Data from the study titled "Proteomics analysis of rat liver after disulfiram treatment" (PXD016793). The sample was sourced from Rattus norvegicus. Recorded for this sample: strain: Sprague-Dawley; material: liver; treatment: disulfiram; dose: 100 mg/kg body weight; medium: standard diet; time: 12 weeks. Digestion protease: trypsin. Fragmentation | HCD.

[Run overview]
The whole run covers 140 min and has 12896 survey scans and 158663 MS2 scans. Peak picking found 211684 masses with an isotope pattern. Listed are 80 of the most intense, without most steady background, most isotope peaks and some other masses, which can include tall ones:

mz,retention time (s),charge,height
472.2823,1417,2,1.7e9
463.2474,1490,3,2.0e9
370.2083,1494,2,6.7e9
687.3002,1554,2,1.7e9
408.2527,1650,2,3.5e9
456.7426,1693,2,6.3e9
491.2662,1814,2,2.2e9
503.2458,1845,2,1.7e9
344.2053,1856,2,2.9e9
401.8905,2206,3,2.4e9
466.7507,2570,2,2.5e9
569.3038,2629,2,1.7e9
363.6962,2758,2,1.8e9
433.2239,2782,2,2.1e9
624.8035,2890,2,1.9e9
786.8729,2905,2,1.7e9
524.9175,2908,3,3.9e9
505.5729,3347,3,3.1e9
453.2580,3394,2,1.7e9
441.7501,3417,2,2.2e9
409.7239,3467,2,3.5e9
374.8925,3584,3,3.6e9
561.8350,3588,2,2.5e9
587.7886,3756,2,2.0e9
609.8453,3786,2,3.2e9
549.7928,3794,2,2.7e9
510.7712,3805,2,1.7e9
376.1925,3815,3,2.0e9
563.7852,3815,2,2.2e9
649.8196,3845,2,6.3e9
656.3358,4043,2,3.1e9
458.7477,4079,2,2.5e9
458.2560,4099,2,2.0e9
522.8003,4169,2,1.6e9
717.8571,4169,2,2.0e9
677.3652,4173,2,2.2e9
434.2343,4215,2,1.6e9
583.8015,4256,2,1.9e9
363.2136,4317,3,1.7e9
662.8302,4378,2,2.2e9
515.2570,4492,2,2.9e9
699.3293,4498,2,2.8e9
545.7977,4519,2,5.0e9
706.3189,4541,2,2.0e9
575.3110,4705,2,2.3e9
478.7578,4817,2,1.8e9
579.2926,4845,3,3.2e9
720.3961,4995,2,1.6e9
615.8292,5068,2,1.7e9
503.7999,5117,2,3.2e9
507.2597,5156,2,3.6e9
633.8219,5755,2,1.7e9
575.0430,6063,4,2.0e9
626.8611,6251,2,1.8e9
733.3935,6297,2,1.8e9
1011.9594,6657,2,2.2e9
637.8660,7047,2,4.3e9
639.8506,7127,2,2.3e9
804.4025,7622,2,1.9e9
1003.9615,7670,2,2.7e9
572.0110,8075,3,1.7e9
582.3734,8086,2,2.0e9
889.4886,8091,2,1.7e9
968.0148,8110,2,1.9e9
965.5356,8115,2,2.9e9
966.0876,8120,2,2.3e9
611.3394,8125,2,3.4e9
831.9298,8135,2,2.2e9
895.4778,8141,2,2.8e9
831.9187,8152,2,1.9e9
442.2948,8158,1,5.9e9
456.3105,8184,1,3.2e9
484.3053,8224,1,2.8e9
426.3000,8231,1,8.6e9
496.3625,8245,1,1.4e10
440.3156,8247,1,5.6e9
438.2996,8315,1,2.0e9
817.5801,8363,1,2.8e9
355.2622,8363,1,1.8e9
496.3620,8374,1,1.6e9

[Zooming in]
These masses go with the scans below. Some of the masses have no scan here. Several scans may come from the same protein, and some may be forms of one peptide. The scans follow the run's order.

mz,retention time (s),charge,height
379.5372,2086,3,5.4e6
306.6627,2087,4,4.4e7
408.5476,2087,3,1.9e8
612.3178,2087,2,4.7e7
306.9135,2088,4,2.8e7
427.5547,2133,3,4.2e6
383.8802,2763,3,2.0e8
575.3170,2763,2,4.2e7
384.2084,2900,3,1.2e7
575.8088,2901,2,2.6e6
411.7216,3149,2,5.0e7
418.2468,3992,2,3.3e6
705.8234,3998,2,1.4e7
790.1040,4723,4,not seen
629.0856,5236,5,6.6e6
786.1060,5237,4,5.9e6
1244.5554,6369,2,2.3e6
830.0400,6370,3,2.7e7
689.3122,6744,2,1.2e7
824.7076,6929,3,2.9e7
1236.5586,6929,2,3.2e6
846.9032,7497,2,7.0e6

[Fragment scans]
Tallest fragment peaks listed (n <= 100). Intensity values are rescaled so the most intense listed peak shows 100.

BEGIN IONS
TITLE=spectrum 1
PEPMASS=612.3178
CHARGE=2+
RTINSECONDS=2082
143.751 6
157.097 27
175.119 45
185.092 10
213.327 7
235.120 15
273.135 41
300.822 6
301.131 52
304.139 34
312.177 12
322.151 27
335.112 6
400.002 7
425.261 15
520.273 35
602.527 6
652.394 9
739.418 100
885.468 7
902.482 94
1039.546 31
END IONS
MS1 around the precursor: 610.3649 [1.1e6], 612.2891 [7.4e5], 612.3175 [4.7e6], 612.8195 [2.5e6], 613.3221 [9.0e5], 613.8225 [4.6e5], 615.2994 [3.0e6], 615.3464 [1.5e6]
Peaks accounted for:
175.119 y1
312.177 y2
425.261 y3
652.394 y5
739.418 y6
902.482 y7
1039.546 y8
520.273 y8^2+
185.092 b2
322.151 b3
885.468 y7-NH3
304.139 b3-H2O
157.097 a2
235.120 PH internal
273.135 HY-CO internal
301.131 HY internal
Likeliest peptide: SPHYSQVIHR
Assignment confidence: firm, 99%

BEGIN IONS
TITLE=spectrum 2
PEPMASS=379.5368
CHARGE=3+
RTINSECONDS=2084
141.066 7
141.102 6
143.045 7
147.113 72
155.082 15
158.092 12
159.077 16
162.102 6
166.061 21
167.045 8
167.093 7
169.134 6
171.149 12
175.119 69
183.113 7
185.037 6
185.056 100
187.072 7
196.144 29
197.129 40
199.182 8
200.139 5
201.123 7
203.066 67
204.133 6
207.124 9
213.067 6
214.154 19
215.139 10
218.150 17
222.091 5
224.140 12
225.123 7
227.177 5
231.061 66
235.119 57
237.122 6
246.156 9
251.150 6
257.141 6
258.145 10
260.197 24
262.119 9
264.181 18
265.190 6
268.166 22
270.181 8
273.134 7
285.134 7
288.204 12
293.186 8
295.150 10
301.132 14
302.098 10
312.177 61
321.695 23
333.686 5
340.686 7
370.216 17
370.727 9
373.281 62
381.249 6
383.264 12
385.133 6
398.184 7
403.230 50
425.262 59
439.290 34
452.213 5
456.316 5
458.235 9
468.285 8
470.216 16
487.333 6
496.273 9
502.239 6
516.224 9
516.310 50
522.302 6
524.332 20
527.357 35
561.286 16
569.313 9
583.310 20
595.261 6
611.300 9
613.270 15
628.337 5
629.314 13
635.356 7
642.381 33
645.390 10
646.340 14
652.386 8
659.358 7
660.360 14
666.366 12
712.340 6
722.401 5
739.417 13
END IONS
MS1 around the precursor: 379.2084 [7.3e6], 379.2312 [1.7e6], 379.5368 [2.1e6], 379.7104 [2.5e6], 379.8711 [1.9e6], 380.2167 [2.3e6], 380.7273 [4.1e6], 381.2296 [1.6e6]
Relative to scan 1, the neutral mass is about 87.03 Da lighter. The two peak together, so the shorter may have broken off the longer in the ion source. Recurring here: that scan's y1, y2, y3, y5 and y6. Shifted by that mass: that scan's b3 to 235.119 (b2 here).
Peaks accounted for:
175.119 y1
312.177 y2
425.262 y3
524.332 y4
652.386 y5
739.417 y6
370.216 y6^2+
235.119 b2
398.184 b3
613.270 b5
712.340 b6
158.092 y1-NH3
295.150 y2-NH3
635.356 y5-NH3
722.401 y6-NH3
595.261 b5-H2O
207.124 a2
Likeliest peptide: PHYSQVIHR
Assignment confidence: firm, 99%

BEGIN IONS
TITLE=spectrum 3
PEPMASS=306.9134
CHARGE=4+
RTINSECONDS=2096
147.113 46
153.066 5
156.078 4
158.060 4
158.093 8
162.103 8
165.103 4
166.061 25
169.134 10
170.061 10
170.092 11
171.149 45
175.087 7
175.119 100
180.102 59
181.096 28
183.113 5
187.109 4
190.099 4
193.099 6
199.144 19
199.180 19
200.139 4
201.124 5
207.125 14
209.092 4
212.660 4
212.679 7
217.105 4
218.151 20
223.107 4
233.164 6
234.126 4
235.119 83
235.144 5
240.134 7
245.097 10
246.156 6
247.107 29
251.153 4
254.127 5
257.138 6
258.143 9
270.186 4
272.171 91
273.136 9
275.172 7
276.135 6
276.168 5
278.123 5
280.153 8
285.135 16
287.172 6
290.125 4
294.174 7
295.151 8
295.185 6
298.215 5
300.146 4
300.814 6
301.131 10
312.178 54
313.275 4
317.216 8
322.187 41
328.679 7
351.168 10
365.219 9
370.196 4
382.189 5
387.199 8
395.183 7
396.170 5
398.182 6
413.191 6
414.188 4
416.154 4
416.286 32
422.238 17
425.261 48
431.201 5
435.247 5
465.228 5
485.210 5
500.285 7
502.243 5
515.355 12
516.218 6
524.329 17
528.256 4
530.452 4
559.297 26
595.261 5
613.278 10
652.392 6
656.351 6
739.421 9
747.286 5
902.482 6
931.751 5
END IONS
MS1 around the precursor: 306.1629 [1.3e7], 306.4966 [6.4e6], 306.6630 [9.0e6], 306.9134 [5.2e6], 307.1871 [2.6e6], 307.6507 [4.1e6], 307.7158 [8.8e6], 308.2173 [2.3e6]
Peaks accounted for:
175.119 y1
312.178 y2
425.261 y3
524.329 y4
652.392 y5
739.421 y6
902.482 y7
485.210 b4
158.093 y1-NH3
295.151 y2-NH3
Likeliest peptide: SPHYSQVIHR isolated at M+1
Assignment confidence: firm, 99%

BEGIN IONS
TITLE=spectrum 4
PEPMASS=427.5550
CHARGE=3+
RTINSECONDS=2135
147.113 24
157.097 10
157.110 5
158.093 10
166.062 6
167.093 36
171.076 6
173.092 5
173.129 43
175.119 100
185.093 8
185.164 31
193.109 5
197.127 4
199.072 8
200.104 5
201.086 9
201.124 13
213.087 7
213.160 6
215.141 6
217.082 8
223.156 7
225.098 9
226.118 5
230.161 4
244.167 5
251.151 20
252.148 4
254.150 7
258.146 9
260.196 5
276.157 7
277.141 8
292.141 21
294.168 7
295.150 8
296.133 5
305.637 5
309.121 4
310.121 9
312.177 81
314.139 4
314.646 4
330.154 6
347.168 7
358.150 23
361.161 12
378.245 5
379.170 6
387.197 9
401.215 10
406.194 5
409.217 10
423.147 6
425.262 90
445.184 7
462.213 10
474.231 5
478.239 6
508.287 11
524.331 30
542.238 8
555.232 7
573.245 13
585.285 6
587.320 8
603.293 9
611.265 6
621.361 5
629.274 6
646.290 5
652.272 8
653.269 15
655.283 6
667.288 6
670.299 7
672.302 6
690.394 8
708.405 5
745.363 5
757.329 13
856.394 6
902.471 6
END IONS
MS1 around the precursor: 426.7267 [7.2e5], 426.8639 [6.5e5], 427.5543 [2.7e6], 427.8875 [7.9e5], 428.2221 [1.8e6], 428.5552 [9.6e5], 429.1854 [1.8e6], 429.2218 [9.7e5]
Compared with scan 1, the neutral mass is about 57.02 Da heavier. The peaks in common include scan 1's b2, y1, y2, y3 and y7. Shifted by that mass: that scan's b3 to 379.170.
Peaks accounted for:
175.119 y1
312.177 y2
425.262 y3
524.331 y4
902.471 y7
185.093 b2
379.170 b3
542.238 b4
629.274 b5
757.329 b6
856.394 b7
157.110 y1-H2O
158.093 y1-NH3
294.168 y2-H2O
295.150 y2-NH3
361.161 b3-H2O
611.265 b5-H2O
157.097 a2
445.184 H[Carbamidomethyl]YS internal
573.245 H[Carbamidomethyl]YSQ internal
Likeliest peptide: SPH[Carbamidomethyl]YSQVIHR
Assignment confidence: fair, 70%
Lower-ranked matches: [Carbamidomethyl]-SPHYSQVIHR - speculative, 20%

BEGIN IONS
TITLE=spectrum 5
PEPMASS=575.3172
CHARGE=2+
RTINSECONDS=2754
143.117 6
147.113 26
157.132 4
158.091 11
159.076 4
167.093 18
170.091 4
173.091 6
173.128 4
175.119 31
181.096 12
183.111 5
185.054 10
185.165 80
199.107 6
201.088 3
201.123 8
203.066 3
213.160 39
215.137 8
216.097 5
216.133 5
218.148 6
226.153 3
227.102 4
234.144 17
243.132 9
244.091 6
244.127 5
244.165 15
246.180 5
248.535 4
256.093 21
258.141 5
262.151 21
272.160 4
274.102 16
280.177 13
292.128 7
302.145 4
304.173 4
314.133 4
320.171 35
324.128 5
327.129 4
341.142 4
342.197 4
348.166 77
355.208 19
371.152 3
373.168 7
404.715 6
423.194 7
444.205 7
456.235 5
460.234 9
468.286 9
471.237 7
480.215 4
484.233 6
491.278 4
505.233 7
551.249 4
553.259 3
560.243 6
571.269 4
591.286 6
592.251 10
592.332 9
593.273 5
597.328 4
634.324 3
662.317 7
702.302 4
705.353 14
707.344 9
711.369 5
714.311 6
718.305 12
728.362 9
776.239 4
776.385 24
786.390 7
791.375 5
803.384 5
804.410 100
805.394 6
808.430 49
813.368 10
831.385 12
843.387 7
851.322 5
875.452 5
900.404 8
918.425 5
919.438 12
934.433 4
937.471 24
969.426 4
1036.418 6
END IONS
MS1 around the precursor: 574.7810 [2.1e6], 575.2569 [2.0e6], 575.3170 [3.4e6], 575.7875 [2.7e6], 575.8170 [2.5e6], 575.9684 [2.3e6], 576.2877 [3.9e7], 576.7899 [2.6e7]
Peaks accounted for:
147.113 y1
218.148 y2
355.208 y3
468.286 y4
597.328 y5
711.369 y6
808.430 y7
404.715 y7^2+
937.471 y8
213.160 b2
342.197 b3
201.123 y2-NH3
460.234 y8-H2O^2+
185.165 a2
341.142 EPN internal
591.286 PNEIH internal
662.317 PNEIHA internal
Likeliest peptide: VIEPNEIHAK
Assignment confidence: firm, 99%

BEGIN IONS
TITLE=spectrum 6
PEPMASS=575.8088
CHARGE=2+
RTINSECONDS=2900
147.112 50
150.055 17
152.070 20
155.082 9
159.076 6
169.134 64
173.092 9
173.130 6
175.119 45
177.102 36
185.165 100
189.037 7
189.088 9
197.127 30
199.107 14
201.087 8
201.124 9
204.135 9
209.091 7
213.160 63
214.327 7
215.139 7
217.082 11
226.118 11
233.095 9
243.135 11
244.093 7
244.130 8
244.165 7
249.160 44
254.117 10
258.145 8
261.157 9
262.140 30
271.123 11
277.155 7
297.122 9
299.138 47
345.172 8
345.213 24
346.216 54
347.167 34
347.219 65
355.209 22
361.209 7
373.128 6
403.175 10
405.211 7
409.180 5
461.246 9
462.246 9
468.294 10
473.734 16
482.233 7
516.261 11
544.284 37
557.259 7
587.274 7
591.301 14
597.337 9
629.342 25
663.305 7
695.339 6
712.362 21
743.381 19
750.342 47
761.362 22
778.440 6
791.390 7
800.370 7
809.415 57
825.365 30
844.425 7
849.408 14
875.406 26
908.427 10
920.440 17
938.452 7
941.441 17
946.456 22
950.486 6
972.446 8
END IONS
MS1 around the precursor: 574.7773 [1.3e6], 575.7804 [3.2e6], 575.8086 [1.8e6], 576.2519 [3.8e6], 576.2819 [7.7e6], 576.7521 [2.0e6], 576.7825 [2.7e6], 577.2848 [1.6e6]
Compared with scan 5, the neutral mass is about 0.98 Da heavier. The peaks in common include that scan's b2, y1, y3, y4 and y5. Shifted by that mass, divided by the ion's charge: scan 5's y6 to 712.362, y7 to 809.415, y7^2+ to 405.211, y8 to 938.452.
Peaks accounted for:
147.112 y1
355.209 y3
468.294 y4
597.337 y5
712.362 y6
809.415 y7
405.211 y7^2+
938.452 y8
213.160 b2
201.124 y2-NH3
695.339 y6-NH3
920.440 y8-H2O
185.165 a2
Likeliest peptide: VIEPN[Deamidated]EIHAK
Assignment confidence: firm, 98%

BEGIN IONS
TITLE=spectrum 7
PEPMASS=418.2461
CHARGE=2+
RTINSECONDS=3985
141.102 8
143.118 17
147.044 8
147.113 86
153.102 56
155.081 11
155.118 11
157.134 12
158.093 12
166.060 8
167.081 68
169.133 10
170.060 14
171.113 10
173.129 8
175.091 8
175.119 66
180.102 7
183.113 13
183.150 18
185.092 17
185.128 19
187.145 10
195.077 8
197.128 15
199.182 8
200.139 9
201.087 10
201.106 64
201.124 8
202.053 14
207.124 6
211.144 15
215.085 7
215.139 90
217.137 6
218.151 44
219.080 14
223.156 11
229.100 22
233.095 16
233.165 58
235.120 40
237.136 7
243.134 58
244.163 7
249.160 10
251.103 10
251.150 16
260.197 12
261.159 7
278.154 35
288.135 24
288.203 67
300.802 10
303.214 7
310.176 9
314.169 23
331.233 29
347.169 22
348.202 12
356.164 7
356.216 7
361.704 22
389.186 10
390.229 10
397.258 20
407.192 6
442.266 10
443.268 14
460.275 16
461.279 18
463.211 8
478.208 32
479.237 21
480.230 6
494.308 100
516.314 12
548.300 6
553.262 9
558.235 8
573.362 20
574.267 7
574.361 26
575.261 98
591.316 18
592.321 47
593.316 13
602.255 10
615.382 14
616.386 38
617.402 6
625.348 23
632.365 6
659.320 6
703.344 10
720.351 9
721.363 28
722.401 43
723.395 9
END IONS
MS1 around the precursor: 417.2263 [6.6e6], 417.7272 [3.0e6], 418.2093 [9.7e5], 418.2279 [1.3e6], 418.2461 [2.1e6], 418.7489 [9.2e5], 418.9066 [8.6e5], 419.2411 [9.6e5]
Peaks accounted for:
147.113 y1
260.197 y2
397.258 y3
494.308 y4
625.348 y5
722.401 y6
361.704 y6^2+
211.144 b2
183.150 a2
Likeliest peptide: LPMPHLK
Assignment confidence: good, 90%
Lower-ranked matches: LPMPHIK - speculative, 5%

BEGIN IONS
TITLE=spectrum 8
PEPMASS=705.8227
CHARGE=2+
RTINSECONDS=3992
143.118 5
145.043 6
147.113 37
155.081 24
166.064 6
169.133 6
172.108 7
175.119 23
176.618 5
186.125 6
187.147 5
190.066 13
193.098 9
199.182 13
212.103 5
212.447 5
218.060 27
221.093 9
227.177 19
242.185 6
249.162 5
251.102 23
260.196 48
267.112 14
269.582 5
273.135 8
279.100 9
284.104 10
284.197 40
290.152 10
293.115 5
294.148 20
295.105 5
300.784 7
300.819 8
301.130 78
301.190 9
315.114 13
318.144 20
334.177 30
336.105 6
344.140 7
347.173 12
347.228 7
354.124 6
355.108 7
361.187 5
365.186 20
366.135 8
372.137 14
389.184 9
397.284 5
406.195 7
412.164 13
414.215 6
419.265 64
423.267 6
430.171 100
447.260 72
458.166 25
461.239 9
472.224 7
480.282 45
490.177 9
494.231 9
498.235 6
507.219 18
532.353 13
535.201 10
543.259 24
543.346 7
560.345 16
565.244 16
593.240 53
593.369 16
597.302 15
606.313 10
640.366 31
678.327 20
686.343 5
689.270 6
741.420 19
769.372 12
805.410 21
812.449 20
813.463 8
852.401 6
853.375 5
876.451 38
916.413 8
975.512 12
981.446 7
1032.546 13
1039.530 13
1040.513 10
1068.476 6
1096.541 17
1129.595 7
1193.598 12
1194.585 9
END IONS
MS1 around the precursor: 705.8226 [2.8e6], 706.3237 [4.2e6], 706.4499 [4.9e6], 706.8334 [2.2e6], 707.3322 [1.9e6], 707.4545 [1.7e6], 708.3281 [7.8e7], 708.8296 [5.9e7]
Peaks accounted for:
147.113 y1
294.148 y2
365.186 y3
494.231 y4
805.410 y7
876.451 y8
1039.530 y9
1096.541 y10
1193.598 y11
597.302 y11^2+
218.060 b2
315.114 b3
372.137 b4
535.201 b5
301.190 y3-CH4SO
640.366 y6-CH4SO
686.343 y6-H2O
741.420 y7-CH4SO
1032.546 y10-CH4SO
1129.595 y11-CH4SO
354.124 b4-H2O
689.270 b7-H2O
190.066 a2
344.140 a4
Likeliest peptide: C[Carbamidomethyl]GPGYATPLEAM[Oxidation]K
Assignment confidence: firm, 99%

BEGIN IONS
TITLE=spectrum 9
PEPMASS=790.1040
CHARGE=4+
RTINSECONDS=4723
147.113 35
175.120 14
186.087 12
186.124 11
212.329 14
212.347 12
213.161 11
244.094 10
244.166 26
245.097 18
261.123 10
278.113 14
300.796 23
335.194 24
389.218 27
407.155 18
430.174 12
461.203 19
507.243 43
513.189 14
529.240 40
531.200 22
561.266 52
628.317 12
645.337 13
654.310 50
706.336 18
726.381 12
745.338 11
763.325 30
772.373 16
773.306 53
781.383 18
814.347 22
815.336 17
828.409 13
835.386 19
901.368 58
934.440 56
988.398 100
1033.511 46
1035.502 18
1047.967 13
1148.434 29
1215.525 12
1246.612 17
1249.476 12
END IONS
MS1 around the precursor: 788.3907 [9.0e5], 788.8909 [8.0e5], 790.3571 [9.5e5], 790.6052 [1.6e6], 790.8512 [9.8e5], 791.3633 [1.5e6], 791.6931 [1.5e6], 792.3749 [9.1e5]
Peaks accounted for:
147.113 y1
335.194 y3
507.243 y5
654.310 y6
814.347 y7
901.368 y8
988.398 y9
1148.434 y10
1249.476 y11
407.155 FGDS internal
Likeliest peptide: LPM[Oxidation]PHLKDELHHSGWNTC[Carbamidomethyl]SSC[Carbamidomethyl]FGDSTK
Assignment confidence: good, 90%

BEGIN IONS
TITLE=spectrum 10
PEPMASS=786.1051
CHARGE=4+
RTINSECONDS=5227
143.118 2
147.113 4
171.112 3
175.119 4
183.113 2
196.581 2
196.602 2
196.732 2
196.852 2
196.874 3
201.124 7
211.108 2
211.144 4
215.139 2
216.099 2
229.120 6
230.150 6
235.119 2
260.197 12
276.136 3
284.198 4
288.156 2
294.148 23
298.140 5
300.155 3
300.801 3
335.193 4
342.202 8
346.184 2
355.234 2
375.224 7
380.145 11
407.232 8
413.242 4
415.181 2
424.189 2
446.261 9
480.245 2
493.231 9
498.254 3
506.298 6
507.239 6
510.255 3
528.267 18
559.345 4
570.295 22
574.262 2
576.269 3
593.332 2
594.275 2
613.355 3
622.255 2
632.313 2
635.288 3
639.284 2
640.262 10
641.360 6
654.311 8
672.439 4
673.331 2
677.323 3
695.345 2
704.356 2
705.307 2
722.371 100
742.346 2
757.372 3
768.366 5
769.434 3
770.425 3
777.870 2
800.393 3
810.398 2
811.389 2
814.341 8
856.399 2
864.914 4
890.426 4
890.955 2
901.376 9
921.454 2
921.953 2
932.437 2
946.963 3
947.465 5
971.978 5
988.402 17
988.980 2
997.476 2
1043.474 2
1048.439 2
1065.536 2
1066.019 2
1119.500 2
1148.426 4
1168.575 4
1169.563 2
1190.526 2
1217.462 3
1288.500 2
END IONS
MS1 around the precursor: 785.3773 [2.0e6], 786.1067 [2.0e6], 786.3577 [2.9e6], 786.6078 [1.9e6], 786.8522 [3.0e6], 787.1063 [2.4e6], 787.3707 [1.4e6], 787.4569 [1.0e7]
Against scan 9, this peptide measures about 16.00 Da lighter. Shared peaks include scan 9's y1, y3, y5, y6, y7, y8, y9 and y10.
Peaks accounted for:
147.113 y1
335.193 y3
507.239 y5
654.311 y6
814.341 y7
901.376 y8
988.402 y9
1148.426 y10
211.144 b2
946.963 b16^2+
997.476 b17^2+
230.150 y2-H2O
988.980 b17-NH3^2+
947.465 b16^2+ iso1
Likeliest peptide: LPMPHLKDELHHSGWNTC[Carbamidomethyl]SSC[Carbamidomethyl]FGDSTK
Assignment confidence: good, 90%

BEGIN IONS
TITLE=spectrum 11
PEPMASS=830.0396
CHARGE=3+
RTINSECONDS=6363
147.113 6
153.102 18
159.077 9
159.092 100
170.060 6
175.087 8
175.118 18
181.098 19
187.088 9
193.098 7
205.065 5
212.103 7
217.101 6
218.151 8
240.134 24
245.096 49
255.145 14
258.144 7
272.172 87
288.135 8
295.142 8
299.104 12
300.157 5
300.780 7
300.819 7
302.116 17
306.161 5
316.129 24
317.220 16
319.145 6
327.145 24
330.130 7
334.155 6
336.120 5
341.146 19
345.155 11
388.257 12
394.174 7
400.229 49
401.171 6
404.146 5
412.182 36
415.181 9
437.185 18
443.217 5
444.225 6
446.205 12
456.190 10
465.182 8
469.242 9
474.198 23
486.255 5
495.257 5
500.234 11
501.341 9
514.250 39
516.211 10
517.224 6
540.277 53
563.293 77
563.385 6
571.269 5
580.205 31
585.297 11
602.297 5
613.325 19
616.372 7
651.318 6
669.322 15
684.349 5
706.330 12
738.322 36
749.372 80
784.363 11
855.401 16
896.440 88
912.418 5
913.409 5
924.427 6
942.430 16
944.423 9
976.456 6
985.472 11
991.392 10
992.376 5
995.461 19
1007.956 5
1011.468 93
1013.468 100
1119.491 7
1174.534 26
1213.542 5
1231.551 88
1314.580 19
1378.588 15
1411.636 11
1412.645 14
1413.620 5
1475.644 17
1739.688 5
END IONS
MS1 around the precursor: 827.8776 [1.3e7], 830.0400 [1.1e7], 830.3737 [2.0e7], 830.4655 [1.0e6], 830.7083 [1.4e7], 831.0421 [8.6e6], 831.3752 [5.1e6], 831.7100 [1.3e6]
Peaks accounted for:
175.118 y1
272.172 y2
400.229 y3
563.293 y4
749.372 y5
896.440 y6
1011.468 y7
1174.534 y8
1231.551 y9
1378.588 y10
1475.644 y11
738.322 y11^2+
1007.956 y17^2+
159.077 b2
345.155 b3
474.198 b4
602.297 b5
942.430 b9
1013.468 b10
1314.580 b13
255.145 y2-NH3
1213.542 y9-H2O
1411.636 y11-CH4SO
327.145 b3-H2O
456.190 b4-H2O
924.427 b9-H2O
995.461 b10-H2O
446.205 a4
985.472 a10
205.065 M[Oxidation]G internal
212.103 PGG internal
217.101 PM[Oxidation]-CO internal
240.134 EK-H2O internal
245.096 PM[Oxidation] internal
258.144 EK internal
288.135 TW internal
302.116 PM[Oxidation]G internal
306.161 FW-CO internal
316.129 WE internal
334.155 FW internal
336.120 GYD internal
341.146 PGGE internal
412.182 PGGEA internal
444.225 WEK internal
465.182 PM[Oxidation]GY internal
580.205 PM[Oxidation]GYD internal
159.092 immonium W
1412.645 y11-CH4SO iso1
Likeliest peptide: GTWEKPGGEAPM[Oxidation]GYDFWYQPR
Assignment confidence: firm, 99%

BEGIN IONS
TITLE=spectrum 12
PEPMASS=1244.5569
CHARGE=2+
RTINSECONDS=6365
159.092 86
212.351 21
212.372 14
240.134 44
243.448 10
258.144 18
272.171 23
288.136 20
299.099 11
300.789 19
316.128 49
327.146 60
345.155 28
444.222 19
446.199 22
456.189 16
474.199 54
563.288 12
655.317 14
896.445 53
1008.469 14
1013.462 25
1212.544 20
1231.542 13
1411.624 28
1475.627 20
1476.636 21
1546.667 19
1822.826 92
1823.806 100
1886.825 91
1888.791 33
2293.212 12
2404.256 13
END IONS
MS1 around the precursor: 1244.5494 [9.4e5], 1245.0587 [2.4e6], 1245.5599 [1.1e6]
Same neutral mass as scan 11, in a different charge state and at about the same time. The peaks in common include that scan's b3, b4, b10, y2, y4, y6, y9 and y11.
Peaks accounted for:
272.171 y2
563.288 y4
896.445 y6
1231.542 y9
1475.627 y11
1546.667 y12
1886.825 y16
345.155 b3
474.199 b4
1013.462 b10
327.146 b3-H2O
456.189 b4-H2O
446.199 a4
1212.544 parent-CH4SO^2+
240.134 EK-H2O internal
258.144 EK internal
316.128 WE internal
444.222 WEK internal
159.092 immonium W
1476.636 y11 iso1
Likeliest peptide: GTWEKPGGEAPM[Oxidation]GYDFWYQPR
Assignment confidence: good, 90%

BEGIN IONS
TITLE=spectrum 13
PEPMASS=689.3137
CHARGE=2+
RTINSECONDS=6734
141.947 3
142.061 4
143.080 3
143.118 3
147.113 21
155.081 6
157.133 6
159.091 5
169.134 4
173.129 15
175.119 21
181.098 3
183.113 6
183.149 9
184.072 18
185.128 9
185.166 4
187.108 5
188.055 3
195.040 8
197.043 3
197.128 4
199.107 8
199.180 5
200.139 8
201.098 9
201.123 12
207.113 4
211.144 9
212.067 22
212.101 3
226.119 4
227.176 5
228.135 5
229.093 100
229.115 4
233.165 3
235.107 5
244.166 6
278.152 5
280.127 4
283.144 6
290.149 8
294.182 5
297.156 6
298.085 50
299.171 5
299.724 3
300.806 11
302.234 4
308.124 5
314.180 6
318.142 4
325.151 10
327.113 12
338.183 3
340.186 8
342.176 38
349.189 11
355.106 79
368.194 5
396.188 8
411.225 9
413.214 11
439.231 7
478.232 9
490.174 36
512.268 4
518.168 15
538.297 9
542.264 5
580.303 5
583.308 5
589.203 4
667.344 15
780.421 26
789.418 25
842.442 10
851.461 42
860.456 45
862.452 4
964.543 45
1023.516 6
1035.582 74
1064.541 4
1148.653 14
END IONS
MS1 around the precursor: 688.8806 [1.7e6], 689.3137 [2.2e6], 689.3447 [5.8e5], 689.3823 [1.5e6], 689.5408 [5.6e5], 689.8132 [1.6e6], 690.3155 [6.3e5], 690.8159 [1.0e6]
Peaks accounted for:
147.113 y1
278.152 y2
349.189 y3
478.232 y4
789.418 y7
860.456 y8
1023.516 y9
512.268 y9^2+
298.085 b3
355.106 b4
518.168 b5
589.203 b6
842.442 y8-H2O
327.113 a4
490.174 a5
212.101 GPG internal
318.142 PGY internal
340.186 PLE internal
411.225 PLEA internal
542.264 PLEAM internal
Likeliest peptide: C[Pyro-carbamidomethyl]GPGYATPLEAMK
Assignment confidence: fair, 70%

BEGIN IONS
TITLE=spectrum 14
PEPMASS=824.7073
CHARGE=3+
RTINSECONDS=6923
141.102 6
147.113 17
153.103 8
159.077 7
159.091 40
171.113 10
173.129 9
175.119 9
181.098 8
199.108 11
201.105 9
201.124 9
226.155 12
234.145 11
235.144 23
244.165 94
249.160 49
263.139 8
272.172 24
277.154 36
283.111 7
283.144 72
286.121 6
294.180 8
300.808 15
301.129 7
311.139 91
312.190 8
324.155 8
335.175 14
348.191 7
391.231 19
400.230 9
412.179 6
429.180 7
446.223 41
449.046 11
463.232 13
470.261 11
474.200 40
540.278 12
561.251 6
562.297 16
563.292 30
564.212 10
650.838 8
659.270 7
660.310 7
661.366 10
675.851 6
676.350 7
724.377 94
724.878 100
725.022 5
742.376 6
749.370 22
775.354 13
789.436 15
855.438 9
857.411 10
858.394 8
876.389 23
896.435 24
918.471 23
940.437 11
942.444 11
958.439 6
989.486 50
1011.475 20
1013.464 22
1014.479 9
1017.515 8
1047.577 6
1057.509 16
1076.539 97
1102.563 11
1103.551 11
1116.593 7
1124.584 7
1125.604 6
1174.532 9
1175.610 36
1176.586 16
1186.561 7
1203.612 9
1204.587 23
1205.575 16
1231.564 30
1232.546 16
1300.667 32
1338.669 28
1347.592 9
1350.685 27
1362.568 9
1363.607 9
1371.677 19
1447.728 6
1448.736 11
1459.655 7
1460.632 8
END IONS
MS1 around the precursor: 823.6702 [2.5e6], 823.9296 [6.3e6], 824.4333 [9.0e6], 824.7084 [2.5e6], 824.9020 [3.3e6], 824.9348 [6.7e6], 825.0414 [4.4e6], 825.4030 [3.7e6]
Relative to scan 11, this peptide measures about 16.00 Da lighter. Recurring here: scan 11's y2, y3, y4, y5, y6, y7, y8 and y9. Shifted by that mass: that scan's y10 to 1362.568, y11 to 1459.655.
Peaks accounted for:
175.119 y1
272.172 y2
400.230 y3
563.292 y4
749.370 y5
896.435 y6
1011.475 y7
1174.532 y8
1231.564 y9
1362.568 y10
1459.655 y11
159.077 b2
474.200 b4
942.444 b9
1013.464 b10
159.091 immonium W
Likeliest peptide: GTWEKPGGEAPMGYDFWYQPR
Assignment confidence: firm, 99%
Another precursor seems to contribute: YFYVSAEQVVQGMK (2+, m/z 824.91): y1 147.113, b2 311.139, y3 335.175, y4 463.232, y6 661.366, y8 918.471, y10 1076.539, y11 1175.610, y12 1338.669

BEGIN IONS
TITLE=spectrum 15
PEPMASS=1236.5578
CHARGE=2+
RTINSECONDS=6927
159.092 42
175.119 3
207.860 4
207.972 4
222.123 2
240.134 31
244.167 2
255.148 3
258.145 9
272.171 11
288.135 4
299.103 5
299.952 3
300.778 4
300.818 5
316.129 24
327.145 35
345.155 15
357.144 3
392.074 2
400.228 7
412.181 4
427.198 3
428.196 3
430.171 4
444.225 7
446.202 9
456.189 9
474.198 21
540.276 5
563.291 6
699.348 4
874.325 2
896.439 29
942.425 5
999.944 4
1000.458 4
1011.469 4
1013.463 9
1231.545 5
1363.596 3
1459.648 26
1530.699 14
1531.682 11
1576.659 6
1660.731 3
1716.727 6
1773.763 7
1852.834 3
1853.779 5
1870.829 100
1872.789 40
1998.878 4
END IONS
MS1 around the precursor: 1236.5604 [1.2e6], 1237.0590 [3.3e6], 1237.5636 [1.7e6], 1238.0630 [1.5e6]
Same neutral mass as scan 14, at another charge and at about the same time. Shared peaks include that scan's y1, y2, y3, y4, y6, y7, y9 and y11.
Peaks accounted for:
175.119 y1
272.171 y2
400.228 y3
563.291 y4
896.439 y6
1011.469 y7
1231.545 y9
1459.648 y11
1530.699 y12
1716.727 y14
1773.763 y15
1870.829 y16
1998.878 y17
999.944 y17^2+
345.155 b3
474.198 b4
699.348 b6
942.425 b9
1013.463 b10
1576.659 b15
255.148 y2-NH3
1852.834 y16-H2O
1853.779 y16-NH3
327.145 b3-H2O
456.189 b4-H2O
446.202 a4
240.134 EK-H2O internal
258.145 EK internal
288.135 TW internal
316.129 WE internal
412.181 PGGEA internal
444.225 WEK internal
159.092 immonium W
Likeliest peptide: GTWEKPGGEAPMGYDFWYQPR
Assignment confidence: firm, 99%

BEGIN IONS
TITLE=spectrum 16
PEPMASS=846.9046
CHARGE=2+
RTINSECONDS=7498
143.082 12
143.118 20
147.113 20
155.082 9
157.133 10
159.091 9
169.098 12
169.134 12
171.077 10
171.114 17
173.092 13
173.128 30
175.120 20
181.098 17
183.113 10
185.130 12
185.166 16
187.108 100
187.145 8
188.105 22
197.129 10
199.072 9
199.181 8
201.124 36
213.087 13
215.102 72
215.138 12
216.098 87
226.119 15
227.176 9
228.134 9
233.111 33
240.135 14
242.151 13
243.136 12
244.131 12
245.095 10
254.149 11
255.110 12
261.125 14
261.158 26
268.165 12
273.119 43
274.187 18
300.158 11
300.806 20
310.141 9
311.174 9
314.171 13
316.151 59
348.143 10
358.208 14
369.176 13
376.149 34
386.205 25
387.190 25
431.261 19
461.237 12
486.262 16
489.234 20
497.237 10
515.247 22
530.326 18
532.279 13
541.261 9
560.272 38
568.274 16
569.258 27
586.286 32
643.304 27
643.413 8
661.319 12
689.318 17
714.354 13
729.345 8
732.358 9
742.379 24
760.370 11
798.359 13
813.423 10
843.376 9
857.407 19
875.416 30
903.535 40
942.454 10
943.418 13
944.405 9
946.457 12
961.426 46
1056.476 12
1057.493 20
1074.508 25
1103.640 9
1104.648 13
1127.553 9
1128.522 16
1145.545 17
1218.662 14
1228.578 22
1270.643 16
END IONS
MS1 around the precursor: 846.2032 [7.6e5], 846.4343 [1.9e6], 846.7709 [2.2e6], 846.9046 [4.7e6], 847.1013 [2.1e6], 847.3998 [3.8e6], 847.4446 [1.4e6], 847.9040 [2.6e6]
Peaks accounted for:
233.111 y2
348.143 y3
216.098 b2
273.119 b3
386.205 b4
515.247 b5
586.286 b6
798.359 b8
961.426 b9
1074.508 b10
1145.545 b11
215.102 y2-H2O
714.354 y7-H2O
199.072 b2-NH3
255.110 b3-H2O
369.176 b4-NH3
497.237 b5-H2O
568.274 b6-H2O
569.258 b6-NH3
943.418 b9-H2O
944.405 b9-NH3
1057.493 b10-NH3
1127.553 b11-H2O
1128.522 b11-NH3
1228.578 b12-H2O
188.105 a2
358.208 a4
300.158 GIE internal
314.171 IEA internal
316.151 TVD internal
376.149 PDY internal
387.190 ATVD internal
489.234 PDYL internal
560.272 PDYLA internal
661.319 PDYLAT internal
Likeliest peptide: NTGIEAPDYLATVDVD
Assignment confidence: firm, 99%

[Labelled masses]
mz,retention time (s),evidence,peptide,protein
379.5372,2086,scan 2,PHYSQVIHR,Selenbp1
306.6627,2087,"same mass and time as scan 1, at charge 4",SPHYSQVIHR,Selenbp1
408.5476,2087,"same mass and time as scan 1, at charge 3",SPHYSQVIHR,Selenbp1
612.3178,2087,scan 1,SPHYSQVIHR,Selenbp1
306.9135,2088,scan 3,SPHYSQVIHR isolated at M+1,Selenbp1
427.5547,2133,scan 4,SPH[Carbamidomethyl]YSQVIHR (site uncertain),Selenbp1
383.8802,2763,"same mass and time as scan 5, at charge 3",VIEPNEIHAK,Selenbp1
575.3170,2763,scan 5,VIEPNEIHAK,Selenbp1
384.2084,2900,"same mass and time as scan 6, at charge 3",VIEPN[Deamidated]EIHAK,Selenbp1
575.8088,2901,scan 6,VIEPN[Deamidated]EIHAK,Selenbp1
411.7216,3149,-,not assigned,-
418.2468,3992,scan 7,LPMPHLK,Selenbp1 (or a close relative)
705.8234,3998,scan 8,C[Carbamidomethyl]GPGYATPLEAM[Oxidation]K,Selenbp1
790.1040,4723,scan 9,LPM[Oxidation]PHLKDELHHSGWNTC[Carbamidomethyl]SSC[Carbamidomethyl]FGDSTK,Selenbp1
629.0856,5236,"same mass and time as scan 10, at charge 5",LPMPHLKDELHHSGWNTC[Carbamidomethyl]SSC[Carbamidomethyl]FGDSTK,Selenbp1
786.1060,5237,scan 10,LPMPHLKDELHHSGWNTC[Carbamidomethyl]SSC[Carbamidomethyl]FGDSTK,Selenbp1
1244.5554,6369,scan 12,GTWEKPGGEAPM[Oxidation]GYDFWYQPR,Selenbp1
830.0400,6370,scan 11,GTWEKPGGEAPM[Oxidation]GYDFWYQPR,Selenbp1
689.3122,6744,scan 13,C[Pyro-carbamidomethyl]GPGYATPLEAMK (uncertain),"Selenbp1, if the peptide is right"
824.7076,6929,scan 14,GTWEKPGGEAPMGYDFWYQPR,Selenbp1
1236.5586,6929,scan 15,GTWEKPGGEAPMGYDFWYQPR,Selenbp1
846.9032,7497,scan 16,NTGIEAPDYLATVDVD,Selenbp1

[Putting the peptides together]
- Scans 1, 2, 3, 4, 5, 6, 7, 8, 9, 10, 11, 12, 14, 15 and 16: 8 peptides of Methanethiol oxidase (Selenbp1, Q8VIF7). These scans cover residues 8-20, 35-50, 53-89, 121-130 and 175-195 of its 472 residues. 1 of the peptides could also come from a close relative. Scan 13 may belong here too.